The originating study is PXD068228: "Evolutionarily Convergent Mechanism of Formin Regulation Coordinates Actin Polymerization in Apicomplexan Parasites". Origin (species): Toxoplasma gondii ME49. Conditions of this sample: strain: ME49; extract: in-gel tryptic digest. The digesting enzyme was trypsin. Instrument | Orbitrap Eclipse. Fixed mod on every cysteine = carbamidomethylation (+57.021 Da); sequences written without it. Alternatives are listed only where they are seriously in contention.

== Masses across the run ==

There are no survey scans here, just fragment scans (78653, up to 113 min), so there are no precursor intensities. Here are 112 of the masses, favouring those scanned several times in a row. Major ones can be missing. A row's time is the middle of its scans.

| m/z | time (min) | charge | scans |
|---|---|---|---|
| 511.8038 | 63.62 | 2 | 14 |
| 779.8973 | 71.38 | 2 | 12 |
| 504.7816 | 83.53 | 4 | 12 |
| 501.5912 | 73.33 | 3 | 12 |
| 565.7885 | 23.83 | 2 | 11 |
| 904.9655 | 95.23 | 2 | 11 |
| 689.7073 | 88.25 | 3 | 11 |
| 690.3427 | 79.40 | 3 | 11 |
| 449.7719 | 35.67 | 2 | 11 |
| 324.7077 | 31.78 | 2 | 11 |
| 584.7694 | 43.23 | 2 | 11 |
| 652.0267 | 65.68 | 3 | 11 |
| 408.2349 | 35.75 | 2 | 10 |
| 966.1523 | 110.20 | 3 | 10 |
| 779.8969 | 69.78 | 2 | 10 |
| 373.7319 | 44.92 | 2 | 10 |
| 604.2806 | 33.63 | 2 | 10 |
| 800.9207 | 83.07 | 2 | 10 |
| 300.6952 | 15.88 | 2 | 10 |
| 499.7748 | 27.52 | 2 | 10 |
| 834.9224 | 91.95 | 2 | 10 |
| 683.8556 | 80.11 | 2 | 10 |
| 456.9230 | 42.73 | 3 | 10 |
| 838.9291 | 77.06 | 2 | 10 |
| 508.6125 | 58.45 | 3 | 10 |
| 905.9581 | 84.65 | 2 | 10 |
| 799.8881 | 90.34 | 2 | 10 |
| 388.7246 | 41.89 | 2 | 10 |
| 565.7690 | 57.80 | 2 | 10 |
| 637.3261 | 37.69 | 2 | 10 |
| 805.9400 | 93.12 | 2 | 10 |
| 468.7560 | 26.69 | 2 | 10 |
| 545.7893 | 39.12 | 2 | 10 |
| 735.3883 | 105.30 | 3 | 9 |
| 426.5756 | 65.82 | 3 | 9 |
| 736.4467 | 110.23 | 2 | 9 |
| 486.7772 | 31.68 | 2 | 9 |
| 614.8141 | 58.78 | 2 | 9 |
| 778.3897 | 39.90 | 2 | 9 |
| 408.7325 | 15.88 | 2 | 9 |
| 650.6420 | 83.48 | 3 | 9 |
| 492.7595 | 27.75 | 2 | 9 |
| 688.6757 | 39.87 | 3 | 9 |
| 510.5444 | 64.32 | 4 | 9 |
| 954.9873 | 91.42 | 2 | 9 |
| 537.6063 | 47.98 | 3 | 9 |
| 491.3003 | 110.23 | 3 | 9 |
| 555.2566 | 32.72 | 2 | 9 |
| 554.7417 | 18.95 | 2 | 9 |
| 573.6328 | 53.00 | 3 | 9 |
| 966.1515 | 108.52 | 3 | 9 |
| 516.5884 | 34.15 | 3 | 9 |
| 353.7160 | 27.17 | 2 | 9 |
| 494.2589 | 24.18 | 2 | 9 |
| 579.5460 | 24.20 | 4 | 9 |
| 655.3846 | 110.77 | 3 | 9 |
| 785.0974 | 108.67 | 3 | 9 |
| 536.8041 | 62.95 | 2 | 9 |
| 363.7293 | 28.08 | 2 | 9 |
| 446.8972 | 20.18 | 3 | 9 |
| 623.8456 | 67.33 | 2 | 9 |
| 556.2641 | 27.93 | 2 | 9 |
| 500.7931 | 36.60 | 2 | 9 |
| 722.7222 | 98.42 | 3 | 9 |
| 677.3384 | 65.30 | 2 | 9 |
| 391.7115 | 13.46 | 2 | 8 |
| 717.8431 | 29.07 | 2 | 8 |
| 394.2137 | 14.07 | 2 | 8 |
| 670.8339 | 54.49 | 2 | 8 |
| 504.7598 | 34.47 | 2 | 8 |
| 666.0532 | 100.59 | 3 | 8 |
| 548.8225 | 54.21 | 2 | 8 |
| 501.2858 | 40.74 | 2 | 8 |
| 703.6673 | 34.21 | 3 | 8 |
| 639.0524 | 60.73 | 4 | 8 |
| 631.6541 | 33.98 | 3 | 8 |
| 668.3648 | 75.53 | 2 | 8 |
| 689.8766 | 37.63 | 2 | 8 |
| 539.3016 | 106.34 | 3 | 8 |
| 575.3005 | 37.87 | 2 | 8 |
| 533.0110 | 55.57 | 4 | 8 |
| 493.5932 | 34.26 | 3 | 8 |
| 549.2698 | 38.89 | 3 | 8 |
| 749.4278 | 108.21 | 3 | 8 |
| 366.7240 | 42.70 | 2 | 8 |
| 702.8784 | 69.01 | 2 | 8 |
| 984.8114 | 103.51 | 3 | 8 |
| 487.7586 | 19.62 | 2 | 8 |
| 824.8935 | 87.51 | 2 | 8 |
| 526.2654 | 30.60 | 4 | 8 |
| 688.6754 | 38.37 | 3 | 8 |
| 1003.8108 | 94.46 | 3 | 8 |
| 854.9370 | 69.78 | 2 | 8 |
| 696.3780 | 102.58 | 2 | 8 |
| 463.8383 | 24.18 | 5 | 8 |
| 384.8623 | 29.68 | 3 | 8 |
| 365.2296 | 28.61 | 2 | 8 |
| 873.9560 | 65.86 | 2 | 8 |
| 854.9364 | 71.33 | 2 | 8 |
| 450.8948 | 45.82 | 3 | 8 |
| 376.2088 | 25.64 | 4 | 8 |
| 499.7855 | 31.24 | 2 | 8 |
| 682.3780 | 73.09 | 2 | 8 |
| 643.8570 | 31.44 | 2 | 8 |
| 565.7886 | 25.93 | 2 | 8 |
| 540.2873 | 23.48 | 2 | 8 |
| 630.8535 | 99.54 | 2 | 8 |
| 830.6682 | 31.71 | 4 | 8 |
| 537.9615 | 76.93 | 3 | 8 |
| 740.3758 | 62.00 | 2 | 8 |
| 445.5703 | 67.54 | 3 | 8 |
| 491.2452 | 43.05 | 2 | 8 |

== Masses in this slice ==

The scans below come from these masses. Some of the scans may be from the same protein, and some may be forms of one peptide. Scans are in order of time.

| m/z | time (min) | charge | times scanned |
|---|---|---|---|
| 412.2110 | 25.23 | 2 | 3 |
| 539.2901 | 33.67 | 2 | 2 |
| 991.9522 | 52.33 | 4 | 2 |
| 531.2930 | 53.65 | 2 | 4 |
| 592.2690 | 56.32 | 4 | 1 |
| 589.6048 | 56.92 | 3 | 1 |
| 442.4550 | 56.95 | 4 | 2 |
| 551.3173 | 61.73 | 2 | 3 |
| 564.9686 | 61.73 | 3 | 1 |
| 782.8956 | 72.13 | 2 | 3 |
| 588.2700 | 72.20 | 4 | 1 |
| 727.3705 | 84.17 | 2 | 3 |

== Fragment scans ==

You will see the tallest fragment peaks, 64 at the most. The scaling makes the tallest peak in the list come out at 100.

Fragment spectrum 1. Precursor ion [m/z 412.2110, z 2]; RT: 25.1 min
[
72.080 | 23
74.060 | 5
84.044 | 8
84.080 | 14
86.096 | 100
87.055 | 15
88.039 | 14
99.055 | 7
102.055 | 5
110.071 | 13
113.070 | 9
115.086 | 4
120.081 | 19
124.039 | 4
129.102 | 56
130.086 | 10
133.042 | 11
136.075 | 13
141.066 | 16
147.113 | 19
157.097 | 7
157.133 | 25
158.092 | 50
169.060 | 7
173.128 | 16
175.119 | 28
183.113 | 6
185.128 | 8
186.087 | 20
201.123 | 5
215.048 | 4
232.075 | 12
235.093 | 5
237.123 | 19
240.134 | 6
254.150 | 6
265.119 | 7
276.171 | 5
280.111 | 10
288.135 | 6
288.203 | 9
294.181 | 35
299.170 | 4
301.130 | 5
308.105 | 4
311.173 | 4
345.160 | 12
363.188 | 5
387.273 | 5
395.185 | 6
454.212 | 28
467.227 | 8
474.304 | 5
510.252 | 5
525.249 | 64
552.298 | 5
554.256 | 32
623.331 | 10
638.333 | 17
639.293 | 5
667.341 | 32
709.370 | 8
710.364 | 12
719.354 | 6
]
Sequence: NAIACFK [firm, 99%]
Fragment ions: 84.080 -> immonium K-NH3 | 86.096 -> immonium L/I | 87.055 -> a1 | 120.081 -> immonium F | 129.102 -> y1-H2O | 130.086 -> y1-NH3 | 133.042 -> immonium C(cam) | 147.113 -> y1 | 157.133 -> int. AI-CO | 158.092 -> a2 | 169.060 -> b2-NH3 | 185.128 -> int. AI | 186.087 -> b2 | 232.075 -> int. AC | 276.171 -> y2-H2O | 280.111 -> int. CF-CO | 294.181 -> y2 | 299.170 -> b3 | 308.105 -> int. CF | 345.160 -> int. IAC | 454.212 -> y3 | 525.249 -> y4 | 638.333 -> y5 | 709.370 -> y6

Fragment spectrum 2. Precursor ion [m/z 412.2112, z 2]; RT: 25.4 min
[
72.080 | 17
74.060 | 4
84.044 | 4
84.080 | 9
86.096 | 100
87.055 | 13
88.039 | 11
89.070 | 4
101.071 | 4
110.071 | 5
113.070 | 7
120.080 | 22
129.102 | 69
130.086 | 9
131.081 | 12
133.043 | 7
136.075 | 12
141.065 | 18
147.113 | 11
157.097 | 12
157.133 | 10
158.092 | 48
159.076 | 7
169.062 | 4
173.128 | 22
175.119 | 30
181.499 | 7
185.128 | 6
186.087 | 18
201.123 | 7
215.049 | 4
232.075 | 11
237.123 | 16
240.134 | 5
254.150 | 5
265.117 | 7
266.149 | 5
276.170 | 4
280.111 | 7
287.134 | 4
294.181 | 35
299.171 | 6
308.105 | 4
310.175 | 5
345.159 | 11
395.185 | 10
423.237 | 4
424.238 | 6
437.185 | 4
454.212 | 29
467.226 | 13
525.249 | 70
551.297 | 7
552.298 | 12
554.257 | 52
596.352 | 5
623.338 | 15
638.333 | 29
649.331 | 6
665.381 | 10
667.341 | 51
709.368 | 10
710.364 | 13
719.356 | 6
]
Same precursor as scan 1 and at about the same time. The peaks in common include that scan's b2, b3, y1, y2, y3, y4, y5 and y6.
Sequence: NAIACFK [firm, 99%]
Fragment ions: 84.080 -> immonium K-NH3 | 86.096 -> immonium L/I | 87.055 -> a1 | 120.080 -> immonium F | 129.102 -> y1-H2O | 130.086 -> y1-NH3 | 133.043 -> immonium C(cam) | 147.113 -> y1 | 157.133 -> int. AI-CO | 158.092 -> a2 | 169.062 -> b2-NH3 | 185.128 -> int. AI | 186.087 -> b2 | 232.075 -> int. AC | 276.170 -> y2-H2O | 280.111 -> int. CF-CO | 294.181 -> y2 | 299.171 -> b3 | 308.105 -> int. CF | 345.159 -> int. IAC | 437.185 -> y3-NH3 | 454.212 -> y3 | 525.249 -> y4 | 638.333 -> y5 | 709.368 -> y6

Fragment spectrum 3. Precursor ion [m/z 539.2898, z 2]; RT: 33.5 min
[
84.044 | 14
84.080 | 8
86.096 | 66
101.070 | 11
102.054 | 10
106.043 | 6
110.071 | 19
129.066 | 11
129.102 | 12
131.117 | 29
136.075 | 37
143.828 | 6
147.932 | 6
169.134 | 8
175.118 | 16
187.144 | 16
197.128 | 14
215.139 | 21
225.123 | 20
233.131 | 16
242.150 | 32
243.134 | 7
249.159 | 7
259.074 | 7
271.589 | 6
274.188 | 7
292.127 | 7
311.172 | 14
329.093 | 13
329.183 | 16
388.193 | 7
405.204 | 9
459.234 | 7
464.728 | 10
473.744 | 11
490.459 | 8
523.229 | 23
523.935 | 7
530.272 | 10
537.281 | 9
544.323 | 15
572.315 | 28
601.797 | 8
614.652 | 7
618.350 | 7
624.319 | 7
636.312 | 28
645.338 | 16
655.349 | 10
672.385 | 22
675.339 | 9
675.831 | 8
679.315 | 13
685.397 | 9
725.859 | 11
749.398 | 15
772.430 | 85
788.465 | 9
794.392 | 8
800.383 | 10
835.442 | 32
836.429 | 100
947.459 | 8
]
Sequence: LQSILSNM[+15.9949]R [firm, 99%]
Fragment ions: 84.044 -> immonium Q-NH3 | 86.096 -> immonium L/I | 101.070 -> immonium Q | 175.118 -> y1 | 225.123 -> b2-NH3 | 242.150 -> b2 | 311.172 -> b3-H2O | 329.183 -> b3 | 459.234 -> y4-CH4SO | 473.744 -> y8-H2O++ | 523.229 -> y4 | 572.315 -> y5-CH4SO | 636.312 -> y5 | 685.397 -> y6-CH4SO | 749.398 -> y6 | 772.430 -> y7-CH4SO | 836.429 -> y7 | 947.459 -> y8-NH3

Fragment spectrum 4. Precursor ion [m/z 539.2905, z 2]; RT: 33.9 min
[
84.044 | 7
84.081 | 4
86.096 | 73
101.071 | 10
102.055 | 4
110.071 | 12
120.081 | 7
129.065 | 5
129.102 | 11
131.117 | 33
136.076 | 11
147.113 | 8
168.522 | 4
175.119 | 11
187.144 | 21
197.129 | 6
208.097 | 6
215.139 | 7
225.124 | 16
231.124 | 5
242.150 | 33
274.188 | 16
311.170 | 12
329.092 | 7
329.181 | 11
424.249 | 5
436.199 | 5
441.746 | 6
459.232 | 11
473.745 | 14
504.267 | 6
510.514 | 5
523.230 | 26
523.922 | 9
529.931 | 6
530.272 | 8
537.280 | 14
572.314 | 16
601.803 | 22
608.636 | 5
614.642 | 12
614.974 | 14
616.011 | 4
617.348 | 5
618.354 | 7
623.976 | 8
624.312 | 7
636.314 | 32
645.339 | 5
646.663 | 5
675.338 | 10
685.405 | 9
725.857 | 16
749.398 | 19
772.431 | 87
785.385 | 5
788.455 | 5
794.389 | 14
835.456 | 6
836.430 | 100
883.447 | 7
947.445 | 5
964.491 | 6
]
Same precursor as scan 3 and at about the same time. Shared peaks include scan 3's b2, b3, y1, y4, y5, y6 and y7.
Sequence: LQSILSNM[+15.9949]R [firm, 99%]
Fragment ions: 84.044 -> immonium Q-NH3 | 86.096 -> immonium L/I | 101.071 -> immonium Q | 175.119 -> y1 | 225.124 -> b2-NH3 | 242.150 -> b2 | 311.170 -> b3-H2O | 329.181 -> b3 | 436.199 -> y3 | 459.232 -> y4-CH4SO | 473.745 -> y8-H2O++ | 523.230 -> y4 | 572.314 -> y5-CH4SO | 636.314 -> y5 | 749.398 -> y6 | 772.431 -> y7-CH4SO | 836.430 -> y7 | 964.491 -> y8

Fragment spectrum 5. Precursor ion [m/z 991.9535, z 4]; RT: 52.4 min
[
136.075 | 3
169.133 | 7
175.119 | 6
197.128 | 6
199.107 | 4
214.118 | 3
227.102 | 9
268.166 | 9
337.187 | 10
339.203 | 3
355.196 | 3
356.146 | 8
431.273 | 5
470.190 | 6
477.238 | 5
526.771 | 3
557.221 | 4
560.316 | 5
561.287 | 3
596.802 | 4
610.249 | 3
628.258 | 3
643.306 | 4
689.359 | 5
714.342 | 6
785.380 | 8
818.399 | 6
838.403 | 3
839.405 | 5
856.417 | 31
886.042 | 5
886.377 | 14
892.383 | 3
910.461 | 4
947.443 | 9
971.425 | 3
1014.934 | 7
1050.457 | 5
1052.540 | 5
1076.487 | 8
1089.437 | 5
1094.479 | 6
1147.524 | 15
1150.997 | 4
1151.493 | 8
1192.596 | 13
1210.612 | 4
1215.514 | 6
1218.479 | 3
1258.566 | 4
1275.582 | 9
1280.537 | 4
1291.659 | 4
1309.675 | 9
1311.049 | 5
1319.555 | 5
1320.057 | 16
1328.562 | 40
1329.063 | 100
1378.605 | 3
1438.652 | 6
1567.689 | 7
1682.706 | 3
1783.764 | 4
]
Sequence: GKEEQAAAAPVASVPEENSASSATDEYQAEEEEEQKR [firm, 99%]
Fragment ions: 136.075 -> immonium Y | 169.133 -> int. PV-CO | 175.119 -> y1 | 197.128 -> int. PV | 199.107 -> int. PE-CO | 214.118 -> int. AAA | 227.102 -> int. PE | 268.166 -> int. APV | 339.203 -> int. AAPV | 355.196 -> int. PVAS | 356.146 -> int. PEE | 431.273 -> y3 | 470.190 -> int. PEEN | 477.238 -> b10++ | 526.771 -> b11++ | 557.221 -> int. PEENS | 560.316 -> y4 | 596.802 -> b13-H2O++ | 628.258 -> int. PEENSA | 643.306 -> b6 | 689.359 -> y5 | 714.342 -> b7 | 785.380 -> b8 | 818.399 -> y6 | 838.403 -> b9-H2O | 856.417 -> b9 | 886.042 -> y23+++ | 886.377 -> y23+++ isotope | 892.383 -> y14++ | 947.443 -> y7 | 971.425 -> y16++ | 1014.934 -> y17++ | 1050.457 -> y18++ | 1052.540 -> b11 | 1076.487 -> y8 | 1147.524 -> y9 | 1150.997 -> y20++ | 1151.493 -> y20++ isotope | 1192.596 -> b13-H2O | 1210.612 -> b13 | 1215.514 -> y21++ | 1258.566 -> y10-NH3 | 1275.582 -> y10 | 1291.659 -> b14-H2O | 1309.675 -> b14 | 1319.555 -> y23-H2O++ | 1320.057 -> y23-NH3++ | 1328.562 -> y23++ | 1329.063 -> y23++ isotope | 1438.652 -> y11 | 1567.689 -> y12 | 1682.706 -> y13 | 1783.764 -> y14

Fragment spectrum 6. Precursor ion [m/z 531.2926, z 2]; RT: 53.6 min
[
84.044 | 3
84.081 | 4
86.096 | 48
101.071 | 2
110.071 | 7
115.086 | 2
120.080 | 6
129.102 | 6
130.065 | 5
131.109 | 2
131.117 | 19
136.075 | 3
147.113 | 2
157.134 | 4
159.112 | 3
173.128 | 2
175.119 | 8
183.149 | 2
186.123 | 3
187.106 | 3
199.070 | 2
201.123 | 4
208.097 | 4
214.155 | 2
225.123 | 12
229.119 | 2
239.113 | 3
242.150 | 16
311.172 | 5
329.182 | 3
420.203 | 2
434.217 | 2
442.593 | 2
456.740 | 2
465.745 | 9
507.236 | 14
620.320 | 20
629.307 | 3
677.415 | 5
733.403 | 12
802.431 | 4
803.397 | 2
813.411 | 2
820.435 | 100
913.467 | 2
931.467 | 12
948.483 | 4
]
Relative to scan 3, the neutral mass is about 15.99 Da lighter. Recurring here: scan 3's b2, b3 and y1. Moved by the same mass: scan 3's y4 to 507.236, y5 to 620.320, y6 to 733.403, y7 to 820.435.
Sequence: LQSILSNMR [firm, 99%]
Fragment ions: 84.044 -> immonium Q-NH3 | 86.096 -> immonium L/I | 101.071 -> immonium Q | 173.128 -> int. SI-CO | 175.119 -> y1 | 201.123 -> int. SI | 214.155 -> a2 | 225.123 -> b2-NH3 | 242.150 -> b2 | 311.172 -> b3-H2O | 329.182 -> b3 | 420.203 -> y3 | 465.745 -> y8-H2O++ | 507.236 -> y4 | 620.320 -> y5 | 733.403 -> y6 | 802.431 -> y7-H2O | 820.435 -> y7 | 931.467 -> y8-NH3

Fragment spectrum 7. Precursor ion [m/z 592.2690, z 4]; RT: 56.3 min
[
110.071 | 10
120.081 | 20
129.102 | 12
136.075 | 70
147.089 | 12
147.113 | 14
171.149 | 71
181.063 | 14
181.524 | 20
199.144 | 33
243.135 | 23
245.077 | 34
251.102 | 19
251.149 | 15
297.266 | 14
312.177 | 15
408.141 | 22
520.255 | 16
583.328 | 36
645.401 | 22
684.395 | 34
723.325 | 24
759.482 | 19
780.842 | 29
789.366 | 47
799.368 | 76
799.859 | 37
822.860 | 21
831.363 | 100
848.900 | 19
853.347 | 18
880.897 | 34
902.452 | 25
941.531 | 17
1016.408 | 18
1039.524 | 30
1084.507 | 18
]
Sequence: VVEDYVTDCM[+15.9949]VHLGYQEHR [firm, 99%]
Fragment ions: 110.071 -> immonium H | 136.075 -> immonium Y | 171.149 -> a2 | 199.144 -> b2 | 245.077 -> int. ED | 251.149 -> int. HL | 312.177 -> y2 | 408.141 -> int. EDY | 520.255 -> y8++ | 723.325 -> y11++ | 780.842 -> y12++ | 789.366 -> y6 | 799.368 -> y13-CH4SO++ | 822.860 -> y13-NH3++ | 831.363 -> y13++ | 848.900 -> y14-CH4SO++ | 880.897 -> y14++ | 902.452 -> y7 | 1039.524 -> y8

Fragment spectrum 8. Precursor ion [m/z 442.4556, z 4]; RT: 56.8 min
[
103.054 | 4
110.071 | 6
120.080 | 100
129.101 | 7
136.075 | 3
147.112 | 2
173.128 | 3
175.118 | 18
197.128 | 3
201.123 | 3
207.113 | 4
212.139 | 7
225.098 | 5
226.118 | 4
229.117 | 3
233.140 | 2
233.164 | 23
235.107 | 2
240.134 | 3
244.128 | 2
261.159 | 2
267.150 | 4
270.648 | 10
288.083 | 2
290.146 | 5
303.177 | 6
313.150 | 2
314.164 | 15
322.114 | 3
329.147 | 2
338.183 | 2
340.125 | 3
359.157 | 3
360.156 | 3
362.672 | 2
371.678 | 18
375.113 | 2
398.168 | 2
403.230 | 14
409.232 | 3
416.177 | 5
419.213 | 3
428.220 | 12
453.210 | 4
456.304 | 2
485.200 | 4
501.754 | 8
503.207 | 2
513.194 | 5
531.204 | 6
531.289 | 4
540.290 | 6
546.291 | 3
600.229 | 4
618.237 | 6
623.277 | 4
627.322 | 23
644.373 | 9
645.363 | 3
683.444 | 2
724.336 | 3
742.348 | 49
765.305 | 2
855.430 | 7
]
Sequence: DKDGDSFFIDSHIDR [firm, 99%]
Fragment ions: 110.071 -> immonium H | 120.080 -> immonium F | 175.118 -> y1 | 201.123 -> int. ID-CO | 207.113 -> int. SF-CO | 225.098 -> int. SH | 226.118 -> b2-H2O | 229.117 -> int. ID | 233.164 -> int. FI-CO | 235.107 -> int. SF | 244.128 -> b2 | 261.159 -> int. FI | 270.648 -> y4++ | 288.083 -> int. DGD | 290.146 -> y2 | 314.164 -> y5++ | 322.114 -> int. DSH-H2O | 338.183 -> int. SHI | 340.125 -> int. DSH | 359.157 -> b3 | 362.672 -> y6-H2O++ | 371.678 -> y6++ | 375.113 -> int. DGDS | 398.168 -> b4-H2O | 403.230 -> y3 | 416.177 -> b4 | 419.213 -> y7-H2O++ | 428.220 -> y7++ | 453.210 -> int. IDSH | 501.754 -> y8++ | 503.207 -> a5 | 513.194 -> b5-H2O | 531.204 -> b5 | 540.290 -> y4 | 600.229 -> b6-H2O | 618.237 -> b6 | 627.322 -> y5 | 724.336 -> y6-H2O | 742.348 -> y6 | 765.305 -> b7 | 855.430 -> y7

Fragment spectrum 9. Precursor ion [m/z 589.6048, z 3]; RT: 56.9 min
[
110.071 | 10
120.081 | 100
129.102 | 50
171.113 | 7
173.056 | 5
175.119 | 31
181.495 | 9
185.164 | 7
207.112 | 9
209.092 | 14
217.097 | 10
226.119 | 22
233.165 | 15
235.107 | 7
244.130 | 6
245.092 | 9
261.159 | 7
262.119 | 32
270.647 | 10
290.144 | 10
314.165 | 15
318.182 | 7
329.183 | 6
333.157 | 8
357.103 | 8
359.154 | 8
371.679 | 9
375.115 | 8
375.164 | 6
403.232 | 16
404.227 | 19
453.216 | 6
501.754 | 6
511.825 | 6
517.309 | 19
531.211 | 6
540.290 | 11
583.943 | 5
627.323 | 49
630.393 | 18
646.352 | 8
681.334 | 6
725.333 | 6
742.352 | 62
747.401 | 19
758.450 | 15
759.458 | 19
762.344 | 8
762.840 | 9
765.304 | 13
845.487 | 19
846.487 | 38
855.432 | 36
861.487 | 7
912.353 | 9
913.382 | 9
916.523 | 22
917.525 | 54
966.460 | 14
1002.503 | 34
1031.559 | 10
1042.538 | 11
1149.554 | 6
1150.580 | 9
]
Same neutral mass as scan 8, at another charge and at about the same time. The peaks in common include scan 8's y4, y4++, y5, y5++, y6, y6++, y7 and y8++.
Sequence: DKDGDSFFIDSHIDR [firm, 99%]
Fragment ions: 110.071 -> immonium H | 120.081 -> immonium F | 173.056 -> int. DG | 175.119 -> y1 | 207.112 -> int. SF-CO | 217.097 -> int. SF-H2O | 226.119 -> b2-H2O | 233.165 -> int. FI-CO | 235.107 -> int. SF | 244.130 -> b2 | 261.159 -> int. FI | 270.647 -> y4++ | 290.144 -> y2 | 314.165 -> y5++ | 359.154 -> b3 | 371.679 -> y6++ | 375.115 -> int. DGDS | 403.232 -> y3 | 501.754 -> y8++ | 531.211 -> b5 | 540.290 -> y4 | 627.323 -> y5 | 725.333 -> y6-NH3 | 742.352 -> y6 | 762.344 -> y13++ | 762.840 -> y13++ isotope | 765.304 -> b7 | 855.432 -> y7 | 1002.503 -> y8

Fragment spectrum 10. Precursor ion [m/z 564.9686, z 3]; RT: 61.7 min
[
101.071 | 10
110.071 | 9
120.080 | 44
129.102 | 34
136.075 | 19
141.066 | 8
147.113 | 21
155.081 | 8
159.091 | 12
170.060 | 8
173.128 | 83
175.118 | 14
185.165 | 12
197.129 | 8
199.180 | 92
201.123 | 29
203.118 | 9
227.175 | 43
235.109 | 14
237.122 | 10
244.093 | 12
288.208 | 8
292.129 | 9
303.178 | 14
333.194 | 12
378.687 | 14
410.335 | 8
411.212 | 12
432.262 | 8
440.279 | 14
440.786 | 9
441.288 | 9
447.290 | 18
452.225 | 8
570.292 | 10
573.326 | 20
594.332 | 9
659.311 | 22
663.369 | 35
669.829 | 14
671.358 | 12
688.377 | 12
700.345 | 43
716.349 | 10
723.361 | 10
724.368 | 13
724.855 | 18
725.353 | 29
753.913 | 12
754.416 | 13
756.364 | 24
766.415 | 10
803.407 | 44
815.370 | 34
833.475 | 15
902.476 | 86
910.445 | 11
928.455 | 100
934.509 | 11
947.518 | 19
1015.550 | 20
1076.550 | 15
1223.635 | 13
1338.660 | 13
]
Sequence: LLQDFENGLTDTAKK [good, 90%]
Fragment ions: 101.071 -> immonium Q | 120.080 -> immonium F | 129.102 -> y1-H2O | 147.113 -> y1 | 199.180 -> a2 | 227.175 -> b2 | 447.290 -> y4 | 663.369 -> y6 | 669.829 -> y12++ | 724.855 -> y13-H2O++ | 725.353 -> y13-NH3++ | 833.475 -> y8 | 947.518 -> y9 | 1076.550 -> y10 | 1223.635 -> y11 | 1338.660 -> y12

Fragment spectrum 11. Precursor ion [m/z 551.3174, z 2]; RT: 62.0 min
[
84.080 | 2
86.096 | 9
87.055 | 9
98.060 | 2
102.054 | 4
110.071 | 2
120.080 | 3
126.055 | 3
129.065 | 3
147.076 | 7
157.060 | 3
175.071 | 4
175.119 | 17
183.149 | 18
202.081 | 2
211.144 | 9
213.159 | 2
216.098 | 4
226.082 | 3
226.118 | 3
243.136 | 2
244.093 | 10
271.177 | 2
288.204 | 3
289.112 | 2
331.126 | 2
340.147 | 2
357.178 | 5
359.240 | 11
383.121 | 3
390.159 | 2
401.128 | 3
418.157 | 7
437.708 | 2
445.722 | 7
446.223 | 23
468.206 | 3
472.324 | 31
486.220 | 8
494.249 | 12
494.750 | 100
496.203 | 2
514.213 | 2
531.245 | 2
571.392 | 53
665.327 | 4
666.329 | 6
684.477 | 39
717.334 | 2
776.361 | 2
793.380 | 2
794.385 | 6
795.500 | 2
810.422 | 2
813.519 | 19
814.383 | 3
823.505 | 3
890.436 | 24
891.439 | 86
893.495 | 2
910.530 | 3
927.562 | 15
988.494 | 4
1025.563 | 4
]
Sequence: SSNELVLAIR [firm, 99%]
Fragment ions: 86.096 -> immonium L/I | 87.055 -> immonium N | 102.054 -> immonium E | 147.076 -> a2 | 157.060 -> b2-H2O | 175.071 -> b2 | 175.119 -> y1 | 271.177 -> y2-NH3 | 288.204 -> y2 | 289.112 -> b3 | 331.126 -> int. SNE | 357.178 -> int. NEL | 359.240 -> y3 | 390.159 -> a4 | 401.128 -> b4-NH3 | 418.157 -> b4 | 472.324 -> y4 | 514.213 -> b5-NH3 | 531.245 -> b5 | 571.392 -> y5 | 684.477 -> y6 | 813.519 -> y7 | 910.530 -> y8-NH3 | 927.562 -> y8

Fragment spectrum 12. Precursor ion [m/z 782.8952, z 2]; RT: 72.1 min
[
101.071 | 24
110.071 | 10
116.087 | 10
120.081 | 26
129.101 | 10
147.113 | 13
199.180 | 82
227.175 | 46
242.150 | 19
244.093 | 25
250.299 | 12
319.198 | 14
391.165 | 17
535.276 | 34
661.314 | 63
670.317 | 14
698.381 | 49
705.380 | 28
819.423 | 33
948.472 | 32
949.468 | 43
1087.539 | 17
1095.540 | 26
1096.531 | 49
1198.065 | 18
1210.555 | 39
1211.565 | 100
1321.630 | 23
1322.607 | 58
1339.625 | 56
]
Against scan 10, this peptide measures about 128.11 Da lighter. Recurring here: scan 10's b2 and y1. Shifted by that mass: scan 10's y8 to 705.380 (y7 here), y9 to 819.423 (y8 here), y11 to 1095.540 (y10 here), y12 to 1210.555 (y11 here).
Sequence: LLQDFENGLTDTAK [firm, 99%]
Fragment ions: 101.071 -> immonium Q | 120.081 -> immonium F | 129.101 -> y1-H2O | 147.113 -> y1 | 199.180 -> a2 | 227.175 -> b2 | 319.198 -> y3 | 391.165 -> int. QDF | 535.276 -> y5 | 705.380 -> y7 | 819.423 -> y8 | 948.472 -> y9 | 1095.540 -> y10 | 1210.555 -> y11

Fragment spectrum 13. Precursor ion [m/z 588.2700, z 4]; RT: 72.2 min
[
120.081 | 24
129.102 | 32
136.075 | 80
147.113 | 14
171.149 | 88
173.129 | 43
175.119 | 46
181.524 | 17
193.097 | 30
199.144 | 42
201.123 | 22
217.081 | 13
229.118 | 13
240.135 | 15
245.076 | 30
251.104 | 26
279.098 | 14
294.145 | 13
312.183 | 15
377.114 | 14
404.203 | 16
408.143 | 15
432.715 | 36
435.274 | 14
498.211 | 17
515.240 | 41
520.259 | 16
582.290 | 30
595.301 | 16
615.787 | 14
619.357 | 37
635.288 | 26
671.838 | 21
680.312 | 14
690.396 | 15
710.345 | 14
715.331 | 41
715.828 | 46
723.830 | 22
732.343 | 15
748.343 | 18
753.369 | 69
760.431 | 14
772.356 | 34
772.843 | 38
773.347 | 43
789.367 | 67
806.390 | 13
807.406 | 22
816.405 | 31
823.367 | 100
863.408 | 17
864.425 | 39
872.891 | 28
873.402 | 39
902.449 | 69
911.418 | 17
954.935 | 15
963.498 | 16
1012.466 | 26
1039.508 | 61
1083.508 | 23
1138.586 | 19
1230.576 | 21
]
Against scan 7, this peptide measures about 16.00 Da lighter. The peaks in common include scan 7's b2, y2, y6, y7, y8 and y8++. Moved by the same mass, divided by the ion's charge: that scan's y11++ to 715.331, y12++ to 772.843, y13++ to 823.367, y14++ to 872.891.
Sequence: VVEDYVTDCMVHLGYQEHR [firm, 99%]
Fragment ions: 136.075 -> immonium Y | 171.149 -> a2 | 173.129 -> int. VT-CO | 175.119 -> y1 | 199.144 -> b2 | 201.123 -> int. VT | 217.081 -> int. TD | 229.118 -> int. VE | 245.076 -> int. ED | 251.104 -> int. DY-CO | 279.098 -> int. DY | 312.183 -> y2 | 377.114 -> int. TDC | 408.143 -> int. EDY | 520.259 -> y8++ | 715.331 -> y11++ | 715.828 -> y11++ isotope | 732.343 -> y5 | 772.356 -> b13-H2O++ | 772.843 -> y12++ | 773.347 -> y12++ isotope | 789.367 -> y6 | 806.390 -> b7 | 823.367 -> y13++ | 872.891 -> y14++ | 902.449 -> y7 | 1039.508 -> y8 | 1138.586 -> y9
Probable co-eluting peptide: GYPSEFATYLHYCR (3+), giving 498.211 -> y3 | 911.418 -> y6 | 1012.466 -> y7 | 1083.508 -> y8 | 1230.576 -> y9

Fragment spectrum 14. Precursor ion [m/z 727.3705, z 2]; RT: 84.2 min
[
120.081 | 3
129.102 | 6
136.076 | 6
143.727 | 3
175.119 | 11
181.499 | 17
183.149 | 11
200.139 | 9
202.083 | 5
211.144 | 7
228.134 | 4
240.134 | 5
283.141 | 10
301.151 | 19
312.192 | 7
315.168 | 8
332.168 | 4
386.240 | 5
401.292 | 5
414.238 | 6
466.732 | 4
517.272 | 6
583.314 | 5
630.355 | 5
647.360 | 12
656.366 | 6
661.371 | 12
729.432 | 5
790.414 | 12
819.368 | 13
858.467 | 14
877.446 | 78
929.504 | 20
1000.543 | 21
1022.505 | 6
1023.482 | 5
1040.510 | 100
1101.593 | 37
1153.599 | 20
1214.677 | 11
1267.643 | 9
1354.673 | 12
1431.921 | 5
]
Sequence: VSNLYSEMELLR [firm, 99%]
Fragment ions: 136.076 -> immonium Y | 175.119 -> y1 | 200.139 -> int. NL-CO | 202.083 -> int. SN | 228.134 -> int. NL | 283.141 -> b3-H2O | 301.151 -> b3 | 315.168 -> int. SNL | 386.240 -> a4 | 401.292 -> y3 | 414.238 -> b4 | 661.371 -> y5 | 790.414 -> y6 | 877.446 -> y7 | 1022.505 -> y8-H2O | 1023.482 -> y8-NH3 | 1040.510 -> y8 | 1153.599 -> y9 | 1267.643 -> y10 | 1354.673 -> y11
Probable co-eluting peptide: AAPLTAAEVLEAAAR (2+), giving 240.134 -> b3 | 517.272 -> y5 | 630.355 -> y6 | 729.432 -> y7 | 858.467 -> y8 | 929.504 -> y9 | 1000.543 -> y10 | 1101.593 -> y11 | 1214.677 -> y12

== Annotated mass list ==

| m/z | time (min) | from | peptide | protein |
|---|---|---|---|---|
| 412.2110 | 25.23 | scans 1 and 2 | NAIACFK | Signal peptidase complex subunit 2 (S8GKQ0) |
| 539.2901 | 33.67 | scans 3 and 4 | LQSILSNM[+15.9949]R | Signal peptidase complex subunit 2 (S8GKQ0) |
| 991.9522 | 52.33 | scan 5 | GKEEQAAAAPVASVPEENSASSATDEYQAEEEEEQKR | Signal peptidase complex subunit 2 (S8GKQ0) |
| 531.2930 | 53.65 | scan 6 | LQSILSNMR | Signal peptidase complex subunit 2 (S8GKQ0) |
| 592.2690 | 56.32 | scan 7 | VVEDYVTDCM[+15.9949]VHLGYQEHR | Signal peptidase complex subunit 2 (S8GKQ0) |
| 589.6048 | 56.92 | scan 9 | DKDGDSFFIDSHIDR | Signal peptidase complex subunit 2 (S8GKQ0) |
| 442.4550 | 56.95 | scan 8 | DKDGDSFFIDSHIDR | Signal peptidase complex subunit 2 (S8GKQ0) |
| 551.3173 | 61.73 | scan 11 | SSNELVLAIR | Signal peptidase complex subunit 2 (S8GKQ0) |
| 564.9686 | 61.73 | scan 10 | LLQDFENGLTDTAKK | Signal peptidase complex subunit 2 (S8GKQ0) |
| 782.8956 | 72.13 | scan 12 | LLQDFENGLTDTAK | Signal peptidase complex subunit 2 (S8GKQ0) |
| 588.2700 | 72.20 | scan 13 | VVEDYVTDCMVHLGYQEHR | Signal peptidase complex subunit 2 (S8GKQ0) |
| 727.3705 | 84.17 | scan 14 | VSNLYSEMELLR | Signal peptidase complex subunit 2 (S8GKQ0) |

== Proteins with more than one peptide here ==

- Scans 1, 2, 3, 4, 5, 6, 7, 8, 9, 10, 11, 12, 13 and 14: 9 peptides of Signal peptidase complex subunit 2 (TGME49_229030, S8GKQ0). These scans cover residues 5-50, 52-82, 139-170 and 204-218 of its 228 residues.